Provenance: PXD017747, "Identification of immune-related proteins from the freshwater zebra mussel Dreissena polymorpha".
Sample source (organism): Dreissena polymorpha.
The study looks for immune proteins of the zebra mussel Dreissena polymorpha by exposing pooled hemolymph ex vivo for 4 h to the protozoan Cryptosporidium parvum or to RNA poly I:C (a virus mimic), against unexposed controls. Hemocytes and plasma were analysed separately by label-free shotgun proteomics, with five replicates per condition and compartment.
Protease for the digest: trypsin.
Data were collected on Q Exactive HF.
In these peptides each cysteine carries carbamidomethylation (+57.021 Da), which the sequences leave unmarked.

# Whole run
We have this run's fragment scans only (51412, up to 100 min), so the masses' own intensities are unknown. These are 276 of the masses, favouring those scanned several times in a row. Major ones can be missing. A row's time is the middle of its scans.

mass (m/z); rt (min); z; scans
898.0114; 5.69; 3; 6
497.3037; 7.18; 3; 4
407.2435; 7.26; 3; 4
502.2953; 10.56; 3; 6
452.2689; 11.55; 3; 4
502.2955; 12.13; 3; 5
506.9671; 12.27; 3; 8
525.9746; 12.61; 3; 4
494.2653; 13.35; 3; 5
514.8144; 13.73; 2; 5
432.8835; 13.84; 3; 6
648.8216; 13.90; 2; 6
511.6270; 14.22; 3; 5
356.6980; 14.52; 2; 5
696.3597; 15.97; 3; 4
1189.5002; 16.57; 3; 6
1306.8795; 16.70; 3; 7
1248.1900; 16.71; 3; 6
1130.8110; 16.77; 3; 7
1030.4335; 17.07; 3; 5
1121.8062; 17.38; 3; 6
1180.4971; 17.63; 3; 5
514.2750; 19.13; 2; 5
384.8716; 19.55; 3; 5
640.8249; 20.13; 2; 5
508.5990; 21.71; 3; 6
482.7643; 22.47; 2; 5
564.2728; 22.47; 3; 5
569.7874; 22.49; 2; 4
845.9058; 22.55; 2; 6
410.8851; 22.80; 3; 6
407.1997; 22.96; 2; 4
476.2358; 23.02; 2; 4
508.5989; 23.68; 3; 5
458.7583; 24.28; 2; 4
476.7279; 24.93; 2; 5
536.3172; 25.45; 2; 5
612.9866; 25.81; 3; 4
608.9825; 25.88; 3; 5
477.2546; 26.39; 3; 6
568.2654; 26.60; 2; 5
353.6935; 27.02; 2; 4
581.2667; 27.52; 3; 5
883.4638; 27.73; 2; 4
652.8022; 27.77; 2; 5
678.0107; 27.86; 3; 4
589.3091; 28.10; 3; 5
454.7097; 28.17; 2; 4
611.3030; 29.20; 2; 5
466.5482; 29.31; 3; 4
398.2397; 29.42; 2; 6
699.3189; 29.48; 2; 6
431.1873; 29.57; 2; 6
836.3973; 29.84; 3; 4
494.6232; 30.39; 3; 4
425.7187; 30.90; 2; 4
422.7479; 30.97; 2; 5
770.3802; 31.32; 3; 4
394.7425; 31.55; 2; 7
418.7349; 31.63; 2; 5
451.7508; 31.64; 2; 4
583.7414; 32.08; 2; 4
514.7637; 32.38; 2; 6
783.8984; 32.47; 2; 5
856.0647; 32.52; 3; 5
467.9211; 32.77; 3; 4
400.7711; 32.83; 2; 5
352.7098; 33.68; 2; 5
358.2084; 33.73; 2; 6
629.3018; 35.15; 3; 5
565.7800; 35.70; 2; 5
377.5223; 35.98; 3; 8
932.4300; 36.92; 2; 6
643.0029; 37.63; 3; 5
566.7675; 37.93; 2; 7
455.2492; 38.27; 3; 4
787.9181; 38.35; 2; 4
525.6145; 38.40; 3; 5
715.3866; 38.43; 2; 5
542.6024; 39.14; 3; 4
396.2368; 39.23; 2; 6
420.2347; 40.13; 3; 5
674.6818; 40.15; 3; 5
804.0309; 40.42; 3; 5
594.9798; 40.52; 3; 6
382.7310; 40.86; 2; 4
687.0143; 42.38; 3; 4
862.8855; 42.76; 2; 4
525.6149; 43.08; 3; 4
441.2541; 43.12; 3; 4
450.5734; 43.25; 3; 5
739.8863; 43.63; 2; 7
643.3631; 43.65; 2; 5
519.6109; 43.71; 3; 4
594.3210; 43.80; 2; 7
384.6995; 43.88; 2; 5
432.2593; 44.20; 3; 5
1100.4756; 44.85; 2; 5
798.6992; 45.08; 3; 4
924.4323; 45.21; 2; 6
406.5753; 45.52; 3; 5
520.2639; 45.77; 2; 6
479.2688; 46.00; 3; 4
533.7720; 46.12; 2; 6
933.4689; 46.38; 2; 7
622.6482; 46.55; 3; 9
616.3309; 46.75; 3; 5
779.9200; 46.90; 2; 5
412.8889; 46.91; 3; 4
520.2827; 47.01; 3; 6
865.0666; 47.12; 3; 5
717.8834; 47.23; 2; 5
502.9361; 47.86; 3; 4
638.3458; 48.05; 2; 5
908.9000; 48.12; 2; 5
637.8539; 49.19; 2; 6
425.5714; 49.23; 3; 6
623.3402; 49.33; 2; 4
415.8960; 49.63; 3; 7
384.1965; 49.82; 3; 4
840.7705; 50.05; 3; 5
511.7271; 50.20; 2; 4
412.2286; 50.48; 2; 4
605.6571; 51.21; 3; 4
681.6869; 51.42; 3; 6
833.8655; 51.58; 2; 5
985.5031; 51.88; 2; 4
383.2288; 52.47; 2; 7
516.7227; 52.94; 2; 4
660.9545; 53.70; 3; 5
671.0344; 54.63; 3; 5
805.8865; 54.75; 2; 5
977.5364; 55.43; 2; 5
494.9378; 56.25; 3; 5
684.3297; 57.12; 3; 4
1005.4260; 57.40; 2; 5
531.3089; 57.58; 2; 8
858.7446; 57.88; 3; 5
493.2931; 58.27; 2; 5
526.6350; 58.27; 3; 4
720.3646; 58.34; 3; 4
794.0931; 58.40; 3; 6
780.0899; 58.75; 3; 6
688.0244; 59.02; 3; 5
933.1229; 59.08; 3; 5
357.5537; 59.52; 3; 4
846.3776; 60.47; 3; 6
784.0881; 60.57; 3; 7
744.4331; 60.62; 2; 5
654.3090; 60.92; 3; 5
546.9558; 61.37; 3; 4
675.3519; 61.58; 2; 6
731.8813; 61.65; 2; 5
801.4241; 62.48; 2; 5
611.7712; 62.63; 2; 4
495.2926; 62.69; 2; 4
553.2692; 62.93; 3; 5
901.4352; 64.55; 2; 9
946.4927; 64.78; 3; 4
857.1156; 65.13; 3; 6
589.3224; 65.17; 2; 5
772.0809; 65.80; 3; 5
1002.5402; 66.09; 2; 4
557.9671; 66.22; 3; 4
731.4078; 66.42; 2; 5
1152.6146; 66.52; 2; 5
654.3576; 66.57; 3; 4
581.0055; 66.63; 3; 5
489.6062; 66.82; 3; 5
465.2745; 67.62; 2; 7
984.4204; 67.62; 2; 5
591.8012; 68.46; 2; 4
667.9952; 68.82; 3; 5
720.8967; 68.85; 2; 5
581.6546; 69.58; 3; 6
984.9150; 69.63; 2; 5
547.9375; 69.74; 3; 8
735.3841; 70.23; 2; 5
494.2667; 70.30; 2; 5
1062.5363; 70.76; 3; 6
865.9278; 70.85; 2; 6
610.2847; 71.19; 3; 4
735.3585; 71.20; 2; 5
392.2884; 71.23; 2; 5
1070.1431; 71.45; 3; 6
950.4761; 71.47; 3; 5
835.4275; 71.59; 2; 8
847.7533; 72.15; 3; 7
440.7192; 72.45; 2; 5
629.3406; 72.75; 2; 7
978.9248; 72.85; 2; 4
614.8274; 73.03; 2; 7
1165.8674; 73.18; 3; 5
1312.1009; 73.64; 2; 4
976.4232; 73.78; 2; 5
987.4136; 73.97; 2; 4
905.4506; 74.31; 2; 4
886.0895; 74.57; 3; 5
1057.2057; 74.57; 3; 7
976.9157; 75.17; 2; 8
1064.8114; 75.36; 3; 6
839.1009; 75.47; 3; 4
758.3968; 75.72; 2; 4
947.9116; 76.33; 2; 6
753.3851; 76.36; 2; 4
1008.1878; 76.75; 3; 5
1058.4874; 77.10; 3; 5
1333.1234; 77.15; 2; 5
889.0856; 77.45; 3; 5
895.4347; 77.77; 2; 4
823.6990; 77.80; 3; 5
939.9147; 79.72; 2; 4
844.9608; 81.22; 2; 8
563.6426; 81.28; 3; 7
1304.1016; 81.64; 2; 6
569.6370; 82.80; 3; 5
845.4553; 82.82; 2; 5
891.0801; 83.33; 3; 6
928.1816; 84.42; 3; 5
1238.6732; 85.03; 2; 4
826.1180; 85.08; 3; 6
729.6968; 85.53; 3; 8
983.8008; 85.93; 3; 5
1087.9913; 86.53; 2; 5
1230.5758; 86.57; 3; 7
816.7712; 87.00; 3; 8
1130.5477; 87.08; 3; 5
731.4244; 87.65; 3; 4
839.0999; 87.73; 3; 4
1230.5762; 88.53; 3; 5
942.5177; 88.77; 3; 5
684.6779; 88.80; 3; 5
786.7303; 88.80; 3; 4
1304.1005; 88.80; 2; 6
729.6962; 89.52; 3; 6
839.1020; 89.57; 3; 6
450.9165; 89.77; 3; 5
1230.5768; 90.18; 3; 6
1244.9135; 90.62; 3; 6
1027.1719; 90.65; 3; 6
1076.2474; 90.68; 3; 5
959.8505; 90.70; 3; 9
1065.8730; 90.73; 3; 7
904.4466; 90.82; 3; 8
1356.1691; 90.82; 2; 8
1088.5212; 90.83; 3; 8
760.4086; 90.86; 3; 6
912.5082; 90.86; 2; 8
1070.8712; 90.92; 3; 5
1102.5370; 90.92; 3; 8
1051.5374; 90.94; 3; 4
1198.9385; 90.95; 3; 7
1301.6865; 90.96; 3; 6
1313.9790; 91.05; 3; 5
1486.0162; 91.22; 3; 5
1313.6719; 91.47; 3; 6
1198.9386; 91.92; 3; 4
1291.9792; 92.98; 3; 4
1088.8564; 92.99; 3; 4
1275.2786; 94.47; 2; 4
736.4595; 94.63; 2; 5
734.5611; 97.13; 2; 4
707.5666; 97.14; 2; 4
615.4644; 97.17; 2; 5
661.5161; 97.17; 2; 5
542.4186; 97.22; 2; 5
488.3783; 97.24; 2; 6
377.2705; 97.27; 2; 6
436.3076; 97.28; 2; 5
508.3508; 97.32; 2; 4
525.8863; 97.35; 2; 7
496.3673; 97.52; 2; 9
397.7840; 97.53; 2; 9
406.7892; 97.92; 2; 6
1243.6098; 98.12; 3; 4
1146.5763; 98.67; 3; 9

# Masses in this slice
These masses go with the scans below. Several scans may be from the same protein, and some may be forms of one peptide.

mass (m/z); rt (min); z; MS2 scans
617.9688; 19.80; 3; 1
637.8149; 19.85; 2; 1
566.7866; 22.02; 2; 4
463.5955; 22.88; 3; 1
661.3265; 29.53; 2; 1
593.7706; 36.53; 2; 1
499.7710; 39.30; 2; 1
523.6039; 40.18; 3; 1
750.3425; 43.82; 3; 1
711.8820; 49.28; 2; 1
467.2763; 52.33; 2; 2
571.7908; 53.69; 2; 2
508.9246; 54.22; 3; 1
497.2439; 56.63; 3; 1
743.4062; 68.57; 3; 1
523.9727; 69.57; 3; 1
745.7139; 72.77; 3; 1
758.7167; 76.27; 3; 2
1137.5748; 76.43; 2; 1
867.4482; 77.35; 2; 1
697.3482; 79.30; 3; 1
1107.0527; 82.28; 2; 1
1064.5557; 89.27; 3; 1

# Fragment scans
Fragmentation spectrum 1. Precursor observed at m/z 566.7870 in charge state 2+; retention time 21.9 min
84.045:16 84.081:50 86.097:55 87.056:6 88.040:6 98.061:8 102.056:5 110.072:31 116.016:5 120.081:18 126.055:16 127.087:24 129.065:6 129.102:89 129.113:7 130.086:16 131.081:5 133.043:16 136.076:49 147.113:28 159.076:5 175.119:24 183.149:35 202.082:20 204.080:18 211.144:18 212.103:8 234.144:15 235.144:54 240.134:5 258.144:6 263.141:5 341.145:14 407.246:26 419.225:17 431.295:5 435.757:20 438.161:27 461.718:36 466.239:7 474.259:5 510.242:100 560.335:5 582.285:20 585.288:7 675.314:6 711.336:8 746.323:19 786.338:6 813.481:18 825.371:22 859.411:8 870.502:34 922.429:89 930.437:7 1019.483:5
Peak annotations: [(147.113, "y1"), (234.144, "y2"), (419.225, "y4"), (582.285, "y5"), (711.336, "y6"), (825.371, "y7"), (922.429, "y8"), (461.718, "y8++"), (1019.483, "y9"), (510.242, "y9++"), (211.144, "b2"), (129.102, "y1-H2O"), (130.086, "y1-NH3"), (183.149, "a2"), (212.103, "internal-PN"), (341.145, "internal-PNE"), (84.045, "Imm-E-H2O"), (84.081, "Imm-K-NH3"), (86.097, "Imm-L/I"), (87.056, "Imm-N"), (102.056, "Imm-E"), (136.076, "Imm-Y")]
Possible peptides:
* IPPNEYGQSK: almost certain
Source protein: RRM domain-containing protein (DPMN_035063, A0A9D4M8J5)

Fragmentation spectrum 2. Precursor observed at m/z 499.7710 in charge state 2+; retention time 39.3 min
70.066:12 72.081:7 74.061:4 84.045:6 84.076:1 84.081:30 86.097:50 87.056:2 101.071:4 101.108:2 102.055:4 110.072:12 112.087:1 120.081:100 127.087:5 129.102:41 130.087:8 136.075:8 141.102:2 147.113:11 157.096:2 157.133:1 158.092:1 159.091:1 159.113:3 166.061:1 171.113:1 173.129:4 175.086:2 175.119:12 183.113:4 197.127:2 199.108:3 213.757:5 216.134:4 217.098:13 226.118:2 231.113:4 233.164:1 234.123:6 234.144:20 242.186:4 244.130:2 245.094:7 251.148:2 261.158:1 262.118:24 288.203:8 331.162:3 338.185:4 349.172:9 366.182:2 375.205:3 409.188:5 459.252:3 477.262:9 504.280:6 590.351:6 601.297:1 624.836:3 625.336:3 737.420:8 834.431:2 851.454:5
Peak annotations: [(147.113, "y1"), (234.144, "y2"), (349.172, "y3"), (477.262, "y4"), (590.351, "y5"), (737.420, "y6"), (851.454, "y7"), (262.118, "b2"), (409.188, "b3"), (129.102, "y1-H2O"), (130.087, "y1-NH3"), (216.134, "y2-H2O"), (331.162, "y3-H2O"), (459.252, "y4-H2O"), (834.431, "y7-NH3"), (245.094, "b2-NH3"), (234.123, "a2"), (233.164, "internal-FL-CO"), (242.186, "internal-LK"), (244.130, "internal-KD"), (261.158, "internal-FL"), (375.205, "internal-NFL"), (504.280, "internal-FLKD"), (84.081, "Imm-K-NH3"), (86.097, "Imm-L/I"), (87.056, "Imm-N"), (101.108, "Imm-K"), (120.081, "Imm-F")]
Possible peptides:
* FNFLKDSK: almost certain
Source protein: threonine--tRNA ligase (DPMN_048285, A0A9D4DAY6)

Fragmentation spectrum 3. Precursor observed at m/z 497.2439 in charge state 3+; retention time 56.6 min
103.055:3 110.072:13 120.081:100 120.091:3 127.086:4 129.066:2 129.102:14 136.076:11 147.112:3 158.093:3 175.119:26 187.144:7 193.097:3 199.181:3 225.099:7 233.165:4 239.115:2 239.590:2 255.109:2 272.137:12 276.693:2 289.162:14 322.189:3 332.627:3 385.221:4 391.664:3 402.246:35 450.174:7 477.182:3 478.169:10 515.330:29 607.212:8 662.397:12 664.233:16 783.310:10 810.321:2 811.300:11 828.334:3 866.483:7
Peak annotations: [(175.119, "y1"), (289.162, "y2"), (402.246, "y3"), (515.330, "y4"), (662.397, "y5"), (866.483, "y7"), (828.334, "b7"), (158.093, "y1-NH3"), (272.137, "y2-NH3"), (385.221, "y3-NH3"), (225.099, "b2-H2O"), (477.182, "b4-H2O"), (478.169, "b4-NH3"), (239.590, "b4-NH3++"), (607.212, "b5-NH3"), (664.233, "b6-NH3"), (810.321, "b7-H2O"), (811.300, "b7-NH3"), (110.072, "Imm-H"), (120.081, "Imm-F")]
Possible peptides:
* QNDHEGFFLINR: almost certain
Source protein: Exportin-2 (DPMN_084374, A0A9D4BBY9)

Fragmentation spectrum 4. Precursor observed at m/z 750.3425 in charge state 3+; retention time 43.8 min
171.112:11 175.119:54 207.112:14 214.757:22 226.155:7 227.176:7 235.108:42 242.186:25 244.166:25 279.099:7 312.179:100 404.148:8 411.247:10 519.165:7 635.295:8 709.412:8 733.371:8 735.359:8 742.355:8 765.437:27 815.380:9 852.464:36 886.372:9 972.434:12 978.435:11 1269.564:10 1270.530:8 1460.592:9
Peak annotations: [(175.119, "y1"), (312.179, "y2"), (886.372, "y14++"), (235.108, "b2"), (978.435, "b8"), (1269.564, "b11"), (635.295, "b11++"), (207.112, "a2"), (226.155, "internal-KP"), (242.186, "internal-LK")]
Possible peptides:
* YALKPMNCPGHCLMFDHR selected as M+2: highly likely
Source protein: threonine--tRNA ligase (DPMN_048285, A0A9D4DAY6)

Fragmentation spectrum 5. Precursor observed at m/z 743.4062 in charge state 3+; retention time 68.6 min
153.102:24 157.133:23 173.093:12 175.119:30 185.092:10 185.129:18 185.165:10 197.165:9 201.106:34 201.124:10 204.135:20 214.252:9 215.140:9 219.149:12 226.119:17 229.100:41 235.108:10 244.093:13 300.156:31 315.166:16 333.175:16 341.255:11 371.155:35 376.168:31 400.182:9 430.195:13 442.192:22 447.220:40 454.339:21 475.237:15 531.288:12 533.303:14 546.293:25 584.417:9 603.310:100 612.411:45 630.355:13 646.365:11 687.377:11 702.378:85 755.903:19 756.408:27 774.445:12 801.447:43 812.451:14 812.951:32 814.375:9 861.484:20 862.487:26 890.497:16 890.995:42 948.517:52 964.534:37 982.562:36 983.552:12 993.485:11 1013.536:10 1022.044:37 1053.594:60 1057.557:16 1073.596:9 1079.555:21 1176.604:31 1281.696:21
Peak annotations: [(175.119, "y1"), (533.303, "y5"), (774.445, "y8"), (861.484, "y9"), (756.408, "y14++"), (812.951, "y15++"), (862.487, "y16++"), (890.995, "y17++"), (964.534, "y18++"), (1022.044, "y19++"), (1057.557, "y20++"), (185.129, "b2"), (300.156, "b3"), (447.220, "b4"), (603.310, "b6"), (1013.536, "y19-NH3++"), (157.133, "a2")]
Possible peptides:
* LADFGVLHRN[+0.9840]ELSGALSGLTR selected as M+1: more likely than not
* LADFGVLHRNELSGALSGLTR selected as M+2: less likely
Either deamidation, or the instrument picked a heavier isotope.
Source protein: threonine--tRNA ligase (DPMN_048285, A0A9D4DAY6)

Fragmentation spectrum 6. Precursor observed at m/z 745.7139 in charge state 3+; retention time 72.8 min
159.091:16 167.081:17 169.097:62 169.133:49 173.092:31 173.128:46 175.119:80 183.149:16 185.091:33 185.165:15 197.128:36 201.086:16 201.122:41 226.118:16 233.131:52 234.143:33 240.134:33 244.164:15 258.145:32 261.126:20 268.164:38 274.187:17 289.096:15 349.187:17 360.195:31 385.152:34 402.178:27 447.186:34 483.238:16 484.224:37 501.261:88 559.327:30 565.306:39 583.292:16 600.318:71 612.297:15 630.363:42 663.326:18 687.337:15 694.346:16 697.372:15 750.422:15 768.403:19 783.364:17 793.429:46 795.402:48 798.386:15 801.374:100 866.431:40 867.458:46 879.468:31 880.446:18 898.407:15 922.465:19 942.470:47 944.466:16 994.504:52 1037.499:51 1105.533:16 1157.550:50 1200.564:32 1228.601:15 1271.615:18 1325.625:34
Peak annotations: [(175.119, "y1"), (274.187, "y2"), (559.327, "y4"), (630.363, "y5"), (793.429, "y6"), (922.465, "y7"), (1037.499, "y8"), (1200.564, "y9"), (1271.615, "y10"), (289.096, "b2"), (402.178, "b3"), (600.318, "b5"), (697.372, "b6"), (385.152, "b3-NH3"), (483.238, "b4-H2O"), (484.224, "b4-NH3"), (583.292, "b5-NH3"), (240.134, "internal-APA"), (268.164, "internal-PVA"), (447.186, "internal-PAYD")]
Possible peptides:
* QCIVVPVAPAYDEYANK[+43.0058]VR: highly likely
Source protein: threonine--tRNA ligase (DPMN_048285, A0A9D4DAY6)

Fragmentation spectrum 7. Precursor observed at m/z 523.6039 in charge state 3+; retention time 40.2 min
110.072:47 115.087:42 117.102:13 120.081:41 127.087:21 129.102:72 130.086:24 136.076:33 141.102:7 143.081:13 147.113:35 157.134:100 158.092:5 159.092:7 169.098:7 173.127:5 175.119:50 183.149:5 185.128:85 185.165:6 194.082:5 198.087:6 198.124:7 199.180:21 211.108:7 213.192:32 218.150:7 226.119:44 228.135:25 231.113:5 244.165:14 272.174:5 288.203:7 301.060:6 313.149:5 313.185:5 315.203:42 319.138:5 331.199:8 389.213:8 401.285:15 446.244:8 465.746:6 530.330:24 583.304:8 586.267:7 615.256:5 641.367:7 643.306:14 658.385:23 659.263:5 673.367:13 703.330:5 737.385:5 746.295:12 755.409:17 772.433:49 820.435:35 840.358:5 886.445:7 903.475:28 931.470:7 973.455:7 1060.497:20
Peak annotations: [(147.113, "y1"), (218.150, "y2"), (315.203, "y3"), (446.244, "y4"), (583.304, "y5"), (973.455, "y9"), (1060.497, "y10"), (643.306, "y12++"), (185.128, "b2"), (129.102, "y1-H2O"), (130.086, "y1-NH3"), (586.267, "y11-NH3++"), (737.385, "b8-NH3"), (703.330, "b14-NH3++"), (157.134, "a2"), (313.149, "internal-PQS"), (110.072, "Imm-H")]
Possible peptides:
* ALVPQSSATMHMPAK: almost certain
Source protein: Fumarylacetoacetase (DPMN_162591, A0A9D4EQU1)
Probable co-eluting peptide: AAMNQELLR [z=2] - b2 143.081, y1 175.119, y2 288.203, y3 401.285, y4 530.330, y5 658.385, y6 772.433, y7 903.475

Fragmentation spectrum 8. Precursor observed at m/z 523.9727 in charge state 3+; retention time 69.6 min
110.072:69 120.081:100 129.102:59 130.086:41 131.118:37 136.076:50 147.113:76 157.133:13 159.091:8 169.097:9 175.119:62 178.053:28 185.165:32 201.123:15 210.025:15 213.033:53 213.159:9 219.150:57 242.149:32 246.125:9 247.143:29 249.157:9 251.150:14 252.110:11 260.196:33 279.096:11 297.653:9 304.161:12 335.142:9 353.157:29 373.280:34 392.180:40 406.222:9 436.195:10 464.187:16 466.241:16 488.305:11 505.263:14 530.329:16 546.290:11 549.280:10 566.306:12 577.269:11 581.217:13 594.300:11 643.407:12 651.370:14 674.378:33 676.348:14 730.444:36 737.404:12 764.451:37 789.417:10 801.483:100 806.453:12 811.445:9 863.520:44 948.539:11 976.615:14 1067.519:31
Peak annotations: [(147.113, "y1"), (260.196, "y2"), (373.280, "y3"), (488.305, "y4"), (651.370, "y5"), (764.451, "y6"), (863.520, "y7"), (976.615, "y8"), (242.149, "b2"), (594.300, "b5"), (297.653, "b5++"), (806.453, "b7"), (129.102, "y1-H2O"), (130.086, "y1-NH3"), (577.269, "b5-NH3"), (789.417, "b7-NH3"), (566.306, "a5"), (353.157, "internal-TNH"), (392.180, "internal-LYD"), (466.241, "internal-TNHL"), (505.263, "internal-LYDL"), (110.072, "Imm-H"), (136.076, "Imm-Y")]
Possible peptides:
* IQTNHLVLYDLIK: almost certain
Source protein: Active breakpoint cluster region-related protein (DPMN_100227, A0A9D4LGM8)

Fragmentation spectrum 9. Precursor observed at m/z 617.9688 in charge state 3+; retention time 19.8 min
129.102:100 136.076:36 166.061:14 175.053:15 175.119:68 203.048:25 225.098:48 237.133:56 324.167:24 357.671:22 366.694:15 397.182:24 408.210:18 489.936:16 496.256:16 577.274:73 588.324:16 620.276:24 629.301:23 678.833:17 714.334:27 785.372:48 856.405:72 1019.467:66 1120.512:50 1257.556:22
Peak annotations: [(175.119, "y1"), (577.274, "y4"), (714.334, "y5"), (357.671, "y5++"), (785.372, "y6"), (856.405, "y7"), (1019.467, "y8"), (1120.512, "y9"), (1257.556, "y10"), (629.301, "y10++"), (678.833, "y11++"), (397.182, "b4"), (496.256, "b5"), (366.694, "b7++"), (620.276, "y10-H2O++"), (408.210, "b8-H2O++"), (225.098, "internal-SH"), (237.133, "internal-HV"), (324.167, "internal-SHV"), (136.076, "Imm-Y")]
Possible peptides:
* ATSHVVHTYAAHCIER: almost certain
Source protein: Exportin-2 (DPMN_084374, A0A9D4BBY9)

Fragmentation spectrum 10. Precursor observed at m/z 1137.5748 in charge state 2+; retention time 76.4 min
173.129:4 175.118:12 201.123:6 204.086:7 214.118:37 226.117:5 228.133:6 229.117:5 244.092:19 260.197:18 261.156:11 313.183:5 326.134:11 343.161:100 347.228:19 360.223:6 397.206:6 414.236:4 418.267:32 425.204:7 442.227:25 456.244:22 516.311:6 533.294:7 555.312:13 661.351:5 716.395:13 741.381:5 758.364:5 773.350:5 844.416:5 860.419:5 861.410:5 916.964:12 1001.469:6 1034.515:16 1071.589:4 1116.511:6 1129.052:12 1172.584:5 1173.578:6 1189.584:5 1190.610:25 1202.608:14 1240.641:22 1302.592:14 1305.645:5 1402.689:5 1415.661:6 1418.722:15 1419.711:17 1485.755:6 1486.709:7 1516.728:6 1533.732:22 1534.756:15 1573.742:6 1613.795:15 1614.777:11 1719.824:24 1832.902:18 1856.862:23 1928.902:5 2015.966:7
Peak annotations: [(260.197, "y2"), (347.228, "y3"), (418.267, "y4"), (533.294, "y5"), (661.351, "y6"), (1034.515, "y9"), (1190.610, "y10"), (1305.645, "y11"), (1418.722, "y12"), (1533.732, "y13"), (1719.824, "y14"), (860.419, "y14++"), (1832.902, "y15"), (916.964, "y15++"), (214.118, "b2"), (343.161, "b3"), (442.227, "b4"), (555.312, "b5"), (741.381, "b6"), (1240.641, "b10"), (1613.795, "b13"), (1856.862, "b15"), (1172.584, "y10-H2O"), (1173.578, "y10-NH3"), (1516.728, "y13-NH3"), (758.364, "y13-H2O++"), (326.134, "b3-NH3"), (425.204, "b4-NH3"), (414.236, "a4"), (1129.052, "p-NH3++"), (173.129, "internal-SL-CO"), (201.123, "internal-SL"), (229.117, "internal-EV"), (244.092, "internal-NE"), (456.244, "internal-NEVL")]
Possible peptides:
* VNEVLWDLDRPFEQDASLK: almost certain
Source protein: threonine--tRNA ligase (DPMN_048285, A0A9D4DAY6)

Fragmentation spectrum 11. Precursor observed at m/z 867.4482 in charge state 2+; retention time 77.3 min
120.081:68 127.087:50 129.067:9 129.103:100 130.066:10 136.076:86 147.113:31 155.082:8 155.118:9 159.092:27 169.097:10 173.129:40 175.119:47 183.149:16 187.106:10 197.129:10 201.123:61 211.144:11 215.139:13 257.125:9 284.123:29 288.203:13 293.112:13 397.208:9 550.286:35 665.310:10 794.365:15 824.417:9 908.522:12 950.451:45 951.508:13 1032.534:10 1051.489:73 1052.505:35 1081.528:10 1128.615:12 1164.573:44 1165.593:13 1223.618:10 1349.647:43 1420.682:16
Peak annotations: [(175.119, "y1"), (288.203, "y2"), (550.286, "y4"), (665.310, "y5"), (950.451, "y8"), (1051.489, "y9"), (1164.573, "y10"), (1349.647, "y12"), (1420.682, "y13"), (201.123, "b2"), (173.129, "a2"), (129.067, "internal-AG"), (197.129, "internal-IT-H2O"), (215.139, "internal-IT"), (257.125, "internal-AGQ")]
Possible peptides:
* TVLAGQITGVEDMMIR: almost certain
Source protein: Tenascin-X (DPMN_117956, A0A9D4JLF4)

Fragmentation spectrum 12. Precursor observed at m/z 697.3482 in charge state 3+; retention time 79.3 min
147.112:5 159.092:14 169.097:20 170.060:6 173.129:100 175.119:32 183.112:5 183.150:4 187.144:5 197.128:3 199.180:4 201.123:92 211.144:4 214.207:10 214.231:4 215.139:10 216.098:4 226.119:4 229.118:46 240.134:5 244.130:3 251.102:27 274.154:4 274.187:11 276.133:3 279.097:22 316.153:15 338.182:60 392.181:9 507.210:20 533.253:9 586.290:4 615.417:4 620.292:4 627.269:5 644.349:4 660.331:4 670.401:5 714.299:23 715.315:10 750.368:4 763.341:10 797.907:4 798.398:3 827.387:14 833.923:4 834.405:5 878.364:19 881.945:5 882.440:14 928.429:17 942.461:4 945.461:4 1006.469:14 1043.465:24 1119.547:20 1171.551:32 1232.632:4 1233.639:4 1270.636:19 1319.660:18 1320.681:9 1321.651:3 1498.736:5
Peak annotations: [(175.119, "y1"), (338.182, "y2"), (627.269, "y5"), (714.299, "y6"), (827.387, "y7"), (928.429, "y8"), (1043.465, "y9"), (1171.551, "y10"), (586.290, "y10++"), (1270.636, "y11"), (1498.736, "y13"), (945.461, "y16++"), (201.123, "b2"), (316.153, "b3"), (797.907, "y14-NH3++"), (183.112, "b2-H2O"), (173.129, "a2"), (187.144, "internal-TI-CO"), (197.128, "internal-TI-H2O"), (215.139, "internal-TI"), (229.118, "internal-ID"), (244.130, "internal-KD"), (251.102, "internal-DY-CO"), (279.097, "internal-DY"), (392.181, "internal-DYI"), (507.210, "internal-DYID")]
Possible peptides:
* TVDYIDIVKDTISSSDYR: almost certain
Source protein: DDHD domain-containing protein (DPMN_015769, A0A9D4NDG2)

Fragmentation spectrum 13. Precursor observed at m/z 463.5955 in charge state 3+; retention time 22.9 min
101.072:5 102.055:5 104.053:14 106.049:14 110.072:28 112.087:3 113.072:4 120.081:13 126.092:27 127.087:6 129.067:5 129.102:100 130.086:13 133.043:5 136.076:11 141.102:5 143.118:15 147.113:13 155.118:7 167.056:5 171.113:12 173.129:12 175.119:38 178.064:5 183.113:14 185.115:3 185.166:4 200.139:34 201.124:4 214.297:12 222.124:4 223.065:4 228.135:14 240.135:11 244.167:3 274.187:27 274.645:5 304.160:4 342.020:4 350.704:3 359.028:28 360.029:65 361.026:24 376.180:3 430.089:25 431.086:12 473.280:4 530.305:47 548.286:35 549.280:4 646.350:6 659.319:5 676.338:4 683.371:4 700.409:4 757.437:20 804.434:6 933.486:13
Peak annotations: [(175.119, "y1"), (304.160, "y2"), (548.286, "y4"), (274.645, "y4++"), (676.338, "y5"), (804.434, "y6"), (933.486, "y7"), (228.135, "b2"), (659.319, "y5-NH3"), (200.139, "a2"), (101.072, "Imm-Q"), (102.055, "Imm-E"), (112.087, "Imm-R-NH3"), (120.081, "Imm-F")]
Possible peptides:
* NIVKEKQPFER selected as M+1: almost certain
Source protein: threonine--tRNA ligase (DPMN_048285, A0A9D4DAY6)

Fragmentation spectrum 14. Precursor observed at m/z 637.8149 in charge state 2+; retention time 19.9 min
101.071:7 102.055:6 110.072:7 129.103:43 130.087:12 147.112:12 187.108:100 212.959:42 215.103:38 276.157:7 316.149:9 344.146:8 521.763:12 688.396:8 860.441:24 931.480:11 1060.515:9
Peak annotations: [(147.112, "y1"), (688.396, "y6"), (860.441, "y8"), (931.480, "y9"), (1060.515, "y10"), (215.103, "b2"), (344.146, "b3"), (129.103, "y1-H2O"), (130.087, "y1-NH3"), (521.763, "y10-H2O++"), (187.108, "a2"), (316.149, "a3"), (101.071, "Imm-Q"), (102.055, "Imm-E")]
Possible peptides:
* DVEAGDQGDKLK: highly likely
Source protein: threonine--tRNA ligase (DPMN_048285, A0A9D4DAY6)

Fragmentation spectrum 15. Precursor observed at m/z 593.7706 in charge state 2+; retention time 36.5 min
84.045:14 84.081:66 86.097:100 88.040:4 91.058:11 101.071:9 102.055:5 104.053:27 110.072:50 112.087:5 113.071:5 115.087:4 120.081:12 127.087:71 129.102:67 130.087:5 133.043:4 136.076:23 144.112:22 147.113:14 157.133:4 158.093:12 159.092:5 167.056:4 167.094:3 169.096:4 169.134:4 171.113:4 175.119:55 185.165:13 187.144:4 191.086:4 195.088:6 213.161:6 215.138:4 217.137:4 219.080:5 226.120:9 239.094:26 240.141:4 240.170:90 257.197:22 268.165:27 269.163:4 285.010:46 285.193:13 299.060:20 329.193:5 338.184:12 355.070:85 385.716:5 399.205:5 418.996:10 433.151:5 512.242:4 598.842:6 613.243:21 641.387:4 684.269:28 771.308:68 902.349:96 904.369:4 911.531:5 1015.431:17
Peak annotations: -
Possible peptides: none found

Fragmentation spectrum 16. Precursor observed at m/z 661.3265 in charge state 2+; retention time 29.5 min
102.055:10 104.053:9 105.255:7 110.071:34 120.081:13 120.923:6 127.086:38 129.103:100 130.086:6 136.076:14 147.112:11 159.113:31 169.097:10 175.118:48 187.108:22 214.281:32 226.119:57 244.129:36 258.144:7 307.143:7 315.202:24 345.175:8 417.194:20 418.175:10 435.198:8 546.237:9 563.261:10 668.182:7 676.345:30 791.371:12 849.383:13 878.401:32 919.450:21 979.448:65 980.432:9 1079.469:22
Peak annotations: [(147.112, "y1"), (307.143, "y2"), (435.198, "y3"), (563.261, "y4"), (676.345, "y5"), (791.371, "y6"), (878.401, "y7"), (979.448, "y8"), (187.108, "b2"), (244.129, "b3"), (129.103, "y1-H2O"), (130.086, "y1-NH3"), (417.194, "y3-H2O"), (418.175, "y3-NH3"), (546.237, "y4-NH3"), (169.097, "b2-H2O"), (226.119, "b3-H2O"), (159.113, "a2"), (258.144, "internal-GVT"), (345.175, "internal-SGVT")]
Possible peptides:
* VSGVTSDIQQCK: almost certain
Source protein: Active breakpoint cluster region-related protein (DPMN_100227, A0A9D4LGM8)

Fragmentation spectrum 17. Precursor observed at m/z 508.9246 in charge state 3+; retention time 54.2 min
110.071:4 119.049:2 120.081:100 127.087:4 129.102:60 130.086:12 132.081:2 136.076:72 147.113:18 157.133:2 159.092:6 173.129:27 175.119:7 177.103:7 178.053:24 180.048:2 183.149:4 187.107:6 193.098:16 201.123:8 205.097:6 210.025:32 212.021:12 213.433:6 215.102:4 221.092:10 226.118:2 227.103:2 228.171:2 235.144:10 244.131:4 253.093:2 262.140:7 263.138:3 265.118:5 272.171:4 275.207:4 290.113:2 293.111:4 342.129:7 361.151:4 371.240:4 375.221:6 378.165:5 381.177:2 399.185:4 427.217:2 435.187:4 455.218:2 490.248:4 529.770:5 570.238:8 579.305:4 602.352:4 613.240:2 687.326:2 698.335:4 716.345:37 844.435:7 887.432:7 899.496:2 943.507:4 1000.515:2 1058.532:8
Peak annotations: [(147.113, "y1"), (262.140, "y2"), (375.221, "y3"), (490.248, "y4"), (716.345, "y6"), (844.435, "y7"), (943.507, "y8"), (1058.532, "y9"), (529.770, "y9++"), (579.305, "y10++"), (205.097, "b2"), (129.102, "y1-H2O"), (130.086, "y1-NH3"), (244.131, "y2-H2O"), (698.335, "y6-H2O"), (177.103, "a2"), (187.107, "internal-VD-CO"), (193.098, "internal-GY-CO"), (215.102, "internal-VD"), (221.092, "internal-GY"), (227.103, "internal-PE"), (228.171, "internal-VK"), (235.144, "internal-YV-CO"), (263.138, "internal-YV"), (342.129, "internal-PED"), (378.165, "internal-YVD"), (435.187, "internal-GYVD"), (570.238, "internal-PEDLD"), (120.081, "Imm-F"), (136.076, "Imm-Y")]
Possible peptides:
* FGYVDVKPEDLDK: almost certain
Source protein: RRM domain-containing protein (DPMN_035063, A0A9D4M8J5)

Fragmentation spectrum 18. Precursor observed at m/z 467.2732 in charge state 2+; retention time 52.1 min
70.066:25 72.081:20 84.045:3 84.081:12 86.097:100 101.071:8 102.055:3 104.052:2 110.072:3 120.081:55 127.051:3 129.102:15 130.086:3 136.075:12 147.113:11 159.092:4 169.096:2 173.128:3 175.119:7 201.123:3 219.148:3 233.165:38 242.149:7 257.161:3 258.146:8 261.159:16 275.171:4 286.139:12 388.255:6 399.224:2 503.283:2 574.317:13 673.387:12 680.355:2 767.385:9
Peak annotations: [(147.113, "y1"), (275.171, "y2"), (388.255, "y3"), (503.283, "y4"), (574.317, "y5"), (673.387, "y6"), (261.159, "b2"), (129.102, "y1-H2O"), (130.086, "y1-NH3"), (257.161, "y2-H2O"), (258.146, "y2-NH3"), (233.165, "a2"), (242.149, "internal-LQ"), (286.139, "internal-VAD"), (399.224, "internal-VADL"), (72.081, "Imm-V"), (84.045, "Imm-Q-NH3"), (84.081, "Imm-K-NH3"), (86.097, "Imm-L/I"), (101.071, "Imm-Q"), (120.081, "Imm-F")]
Possible peptides:
* LFVADLQK: almost certain
Source protein: Exportin-2 (DPMN_084374, A0A9D4BBY9)

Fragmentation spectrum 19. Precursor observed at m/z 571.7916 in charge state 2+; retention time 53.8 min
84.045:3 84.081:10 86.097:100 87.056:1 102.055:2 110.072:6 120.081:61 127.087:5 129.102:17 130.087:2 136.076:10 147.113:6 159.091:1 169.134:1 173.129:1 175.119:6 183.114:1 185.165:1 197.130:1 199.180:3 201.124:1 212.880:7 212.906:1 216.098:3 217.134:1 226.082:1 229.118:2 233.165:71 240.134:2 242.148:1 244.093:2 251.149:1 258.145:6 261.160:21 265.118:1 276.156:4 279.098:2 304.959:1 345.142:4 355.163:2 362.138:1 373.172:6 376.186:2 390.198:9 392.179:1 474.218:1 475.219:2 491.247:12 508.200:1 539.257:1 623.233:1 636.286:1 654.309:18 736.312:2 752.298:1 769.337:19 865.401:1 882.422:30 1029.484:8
Peak annotations: [(147.113, "y1"), (276.156, "y2"), (390.198, "y3"), (491.247, "y4"), (654.309, "y5"), (769.337, "y6"), (882.422, "y7"), (1029.484, "y8"), (261.160, "b2"), (129.102, "y1-H2O"), (130.087, "y1-NH3"), (258.145, "y2-H2O"), (373.172, "y3-NH3"), (474.218, "y4-NH3"), (865.401, "y7-NH3"), (233.165, "a2"), (201.124, "internal-LD-CO"), (216.098, "internal-TN"), (226.082, "internal-NE-H2O"), (229.118, "internal-LD"), (244.093, "internal-NE"), (265.118, "internal-YT"), (279.098, "internal-DY"), (345.142, "internal-TNE"), (376.186, "internal-FLD"), (392.179, "internal-LDY"), (508.200, "internal-YTNE"), (84.045, "Imm-E-H2O"), (84.081, "Imm-K-NH3"), (86.097, "Imm-L/I"), (87.056, "Imm-N"), (102.055, "Imm-E"), (120.081, "Imm-F"), (136.076, "Imm-Y")]
Possible peptides:
* IFLDYTNEK: almost certain
Source protein: RRM domain-containing protein (DPMN_035063, A0A9D4M8J5)

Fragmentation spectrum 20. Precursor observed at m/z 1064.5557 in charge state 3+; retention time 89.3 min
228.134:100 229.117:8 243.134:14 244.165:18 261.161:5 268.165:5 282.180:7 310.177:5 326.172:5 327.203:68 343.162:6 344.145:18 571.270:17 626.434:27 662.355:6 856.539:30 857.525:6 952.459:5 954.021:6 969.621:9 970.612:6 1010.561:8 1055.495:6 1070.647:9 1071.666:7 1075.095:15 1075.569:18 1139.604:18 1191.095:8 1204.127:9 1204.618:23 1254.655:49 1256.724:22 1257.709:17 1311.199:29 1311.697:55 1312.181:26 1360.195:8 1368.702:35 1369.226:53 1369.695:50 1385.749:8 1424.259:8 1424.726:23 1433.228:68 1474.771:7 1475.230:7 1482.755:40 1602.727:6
Peak annotations: [(244.165, "y2"), (626.434, "y5"), (856.539, "y7"), (969.621, "y8"), (1070.647, "y9"), (1256.724, "y11"), (1385.749, "y12"), (954.021, "y16++"), (1010.561, "y17++"), (1075.095, "y18++"), (1139.604, "y19++"), (1204.127, "y20++"), (1254.655, "y21++"), (1311.199, "y22++"), (1368.702, "y23++"), (1433.228, "y24++"), (1482.755, "y25++"), (228.134, "b2"), (327.203, "b3"), (571.270, "b5"), (1474.771, "b25++"), (1360.195, "y23-NH3++"), (1424.726, "y24-NH3++"), (310.177, "b3-NH3"), (229.117, "internal-VE"), (243.134, "internal-EI"), (344.145, "internal-VED"), (1311.697, "y22++ iso1")]
Possible peptides:
* NLVEDITEEEIRAFFEGETITEIRLPK: almost certain
Source protein: RRM domain-containing protein (DPMN_035063, A0A9D4M8J5)

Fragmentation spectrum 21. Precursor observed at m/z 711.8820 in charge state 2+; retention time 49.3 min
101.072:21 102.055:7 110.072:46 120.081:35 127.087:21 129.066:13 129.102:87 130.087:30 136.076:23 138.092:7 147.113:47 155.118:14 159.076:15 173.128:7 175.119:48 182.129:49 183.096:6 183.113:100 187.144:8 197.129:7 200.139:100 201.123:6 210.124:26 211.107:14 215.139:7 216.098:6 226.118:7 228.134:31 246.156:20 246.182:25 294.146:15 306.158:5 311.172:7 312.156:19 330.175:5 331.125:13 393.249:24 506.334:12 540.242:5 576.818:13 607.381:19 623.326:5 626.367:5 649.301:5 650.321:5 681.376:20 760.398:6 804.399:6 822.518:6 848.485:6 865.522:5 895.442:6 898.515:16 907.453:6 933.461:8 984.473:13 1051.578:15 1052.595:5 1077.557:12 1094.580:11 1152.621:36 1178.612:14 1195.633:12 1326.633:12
Peak annotations: [(147.113, "y1"), (246.182, "y2"), (393.249, "y3"), (506.334, "y4"), (607.381, "y5"), (865.522, "y7"), (1094.580, "y10"), (1195.633, "y11"), (228.134, "b2"), (129.102, "y1-H2O"), (130.087, "y1-NH3"), (848.485, "y7-NH3"), (1077.557, "y10-NH3"), (1178.612, "y11-NH3"), (210.124, "b2-H2O"), (211.107, "b2-NH3"), (311.172, "b3-H2O"), (312.156, "b3-NH3"), (540.242, "b6-H2O"), (101.072, "a1"), (200.139, "a2"), (216.098, "internal-TGG"), (331.125, "internal-TGGD"), (120.081, "Imm-F")]
Possible peptides:
* QVTGGDSK[+43.0058]TLFVK: highly likely
Source protein: RRM domain-containing protein (DPMN_035063, A0A9D4M8J5)

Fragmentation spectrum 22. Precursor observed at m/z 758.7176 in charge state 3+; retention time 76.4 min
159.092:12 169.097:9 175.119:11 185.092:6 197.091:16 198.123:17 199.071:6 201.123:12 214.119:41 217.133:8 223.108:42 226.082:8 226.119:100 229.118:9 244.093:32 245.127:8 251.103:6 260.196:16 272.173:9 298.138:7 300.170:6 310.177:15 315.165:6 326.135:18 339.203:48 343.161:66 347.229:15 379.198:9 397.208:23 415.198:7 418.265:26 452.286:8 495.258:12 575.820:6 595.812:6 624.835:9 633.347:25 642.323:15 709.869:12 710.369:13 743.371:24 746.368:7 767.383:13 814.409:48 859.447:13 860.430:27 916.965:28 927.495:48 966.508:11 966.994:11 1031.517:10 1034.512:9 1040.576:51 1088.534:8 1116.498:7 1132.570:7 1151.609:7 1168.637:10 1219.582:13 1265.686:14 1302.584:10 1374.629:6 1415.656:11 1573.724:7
The same neutral mass as scan 10, at another charge and at about the same time. Shared peaks include scan 10's b2, b3, y2, y3, y4, y9, y14++ and y15++.
Peak annotations: [(260.196, "y2"), (347.229, "y3"), (418.265, "y4"), (1034.512, "y9"), (595.812, "y10++"), (709.869, "y12++"), (767.383, "y13++"), (860.430, "y14++"), (916.965, "y15++"), (966.508, "y16++"), (214.119, "b2"), (343.161, "b3"), (201.123, "y4-NH3++"), (197.091, "b2-NH3"), (326.135, "b3-NH3"), (315.165, "a3"), (415.198, "internal-LWD"), (159.092, "Imm-W"), (710.369, "y12++ iso1")]
Possible peptides:
* VNEVLWDLDRPFEQDASLK: almost certain
Source protein: threonine--tRNA ligase (DPMN_048285, A0A9D4DAY6)
Probable co-eluting peptide: SYPQLLATFNAYK [z=2] - b2 251.103, y2 310.177, y4 495.258, y5 642.323, y6 743.371, y7 814.409, y8 927.495, y9 1040.576, y10 1168.637, y11 1265.686

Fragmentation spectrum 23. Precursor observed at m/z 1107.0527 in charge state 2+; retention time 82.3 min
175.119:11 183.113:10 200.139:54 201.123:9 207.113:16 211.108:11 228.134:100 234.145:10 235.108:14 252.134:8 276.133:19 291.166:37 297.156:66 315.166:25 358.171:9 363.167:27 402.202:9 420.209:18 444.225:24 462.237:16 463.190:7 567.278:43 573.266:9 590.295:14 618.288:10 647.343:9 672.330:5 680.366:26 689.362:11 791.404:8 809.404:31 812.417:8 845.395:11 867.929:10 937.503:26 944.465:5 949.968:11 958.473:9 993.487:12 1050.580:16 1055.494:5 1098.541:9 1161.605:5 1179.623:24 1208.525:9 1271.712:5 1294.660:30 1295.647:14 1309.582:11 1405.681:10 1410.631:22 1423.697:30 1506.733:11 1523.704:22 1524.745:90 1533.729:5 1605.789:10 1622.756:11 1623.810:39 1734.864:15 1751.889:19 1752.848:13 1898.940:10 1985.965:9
Peak annotations: [(234.145, "y2"), (291.166, "y3"), (420.209, "y4"), (567.278, "y5"), (680.366, "y6"), (809.404, "y7"), (937.503, "y8"), (1050.580, "y9"), (1179.623, "y10"), (1294.660, "y11"), (1423.697, "y12"), (1524.745, "y13"), (1623.810, "y14"), (812.417, "y14++"), (1751.889, "y15"), (1898.940, "y16"), (949.968, "y16++"), (1985.965, "y17"), (993.487, "y17++"), (228.134, "b2"), (315.166, "b3"), (462.237, "b4"), (590.295, "b5"), (689.362, "b6"), (1533.729, "b13"), (402.202, "y4-H2O"), (791.404, "y7-H2O"), (1161.605, "y10-H2O"), (1405.681, "y12-H2O"), (1506.733, "y13-H2O"), (1605.789, "y14-H2O"), (1734.864, "y15-NH3"), (867.929, "y15-NH3++"), (211.108, "b2-NH3"), (297.156, "b3-H2O"), (444.225, "b4-H2O"), (573.266, "b5-NH3"), (672.330, "b6-NH3"), (200.139, "a2"), (1098.541, "p-NH3++"), (183.113, "internal-LS-H2O"), (201.123, "internal-LS"), (207.113, "internal-SF-CO"), (235.108, "internal-SF"), (276.133, "internal-FQ"), (363.167, "internal-SFQ")]
Possible peptides:
* NLSFQVTEDELKEIFEGSK: almost certain
Source protein: RRM domain-containing protein (DPMN_035063, A0A9D4M8J5)

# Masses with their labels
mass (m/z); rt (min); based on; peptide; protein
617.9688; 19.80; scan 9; ATSHVVHTYAAHCIER; Exportin-2 (A0A9D4BBY9)
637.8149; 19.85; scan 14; DVEAGDQGDKLK; threonine--tRNA ligase (A0A9D4DAY6)
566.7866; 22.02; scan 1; IPPNEYGQSK; RRM domain-containing protein (A0A9D4M8J5)
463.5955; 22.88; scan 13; NIVKEKQPFER selected as M+1; threonine--tRNA ligase (A0A9D4DAY6)
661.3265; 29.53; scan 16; VSGVTSDIQQCK; Active breakpoint cluster region-related protein (A0A9D4LGM8)
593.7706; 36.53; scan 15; unknown; -
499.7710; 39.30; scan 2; FNFLKDSK; threonine--tRNA ligase (A0A9D4DAY6)
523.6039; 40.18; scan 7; ALVPQSSATMHMPAK; Fumarylacetoacetase (A0A9D4EQU1)
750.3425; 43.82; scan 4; YALKPMNCPGHCLMFDHR selected as M+2; threonine--tRNA ligase (A0A9D4DAY6)
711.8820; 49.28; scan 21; QVTGGDSK[+43.0058]TLFVK; RRM domain-containing protein (A0A9D4M8J5)
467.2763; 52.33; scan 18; LFVADLQK; Exportin-2 (A0A9D4BBY9)
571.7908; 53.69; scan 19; IFLDYTNEK; RRM domain-containing protein (A0A9D4M8J5)
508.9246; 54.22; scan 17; FGYVDVKPEDLDK; RRM domain-containing protein (A0A9D4M8J5)
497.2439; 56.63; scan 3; QNDHEGFFLINR; Exportin-2 (A0A9D4BBY9)
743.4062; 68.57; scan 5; LADFGVLHRN[+0.9840]ELSGALSGLTR selected as M+1 (uncertain); threonine--tRNA ligase (A0A9D4DAY6)
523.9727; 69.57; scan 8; IQTNHLVLYDLIK; Active breakpoint cluster region-related protein (A0A9D4LGM8)
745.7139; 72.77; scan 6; QCIVVPVAPAYDEYANK[+43.0058]VR; threonine--tRNA ligase (A0A9D4DAY6)
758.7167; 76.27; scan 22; VNEVLWDLDRPFEQDASLK; threonine--tRNA ligase (A0A9D4DAY6)
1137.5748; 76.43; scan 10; VNEVLWDLDRPFEQDASLK; threonine--tRNA ligase (A0A9D4DAY6)
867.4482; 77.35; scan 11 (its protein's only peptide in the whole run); TVLAGQITGVEDMMIR; Tenascin-X (A0A9D4JLF4) (rests on one peptide)
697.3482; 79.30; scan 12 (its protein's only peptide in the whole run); TVDYIDIVKDTISSSDYR; DDHD domain-containing protein (A0A9D4NDG2) (rests on one peptide)
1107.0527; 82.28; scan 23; NLSFQVTEDELKEIFEGSK; RRM domain-containing protein (A0A9D4M8J5)
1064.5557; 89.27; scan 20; NLVEDITEEEIRAFFEGETITEIRLPK; RRM domain-containing protein (A0A9D4M8J5)

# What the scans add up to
- Scans 1, 17, 19, 20, 21 and 23: 6 peptides of RRM domain-containing protein (DPMN_035063, A0A9D4M8J5). These scans cover residues 40-52, 83-122, 159-167, 189-207 and 211-220 of its 352 residues.
- Scans 2, 4, 5, 6, 10, 13, 14 and 22: 7 peptides of threonine--tRNA ligase (DPMN_048285, A0A9D4DAY6). These scans cover residues 12-23, 97-115, 182-192, 380-397, 408-428, 595-613 and 683-690 of its 703 residues.
- Scans 3, 9 and 18: 3 peptides of Exportin-2 (DPMN_084374, A0A9D4BBY9). These scans cover residues 157-172, 383-394 and 466-473 of its 611 residues.
- Scans 8 and 16: 2 peptides of Active breakpoint cluster region-related protein (DPMN_100227, A0A9D4LGM8). These scans cover residues 873-885 and 1311-1322 of its 1327 residues.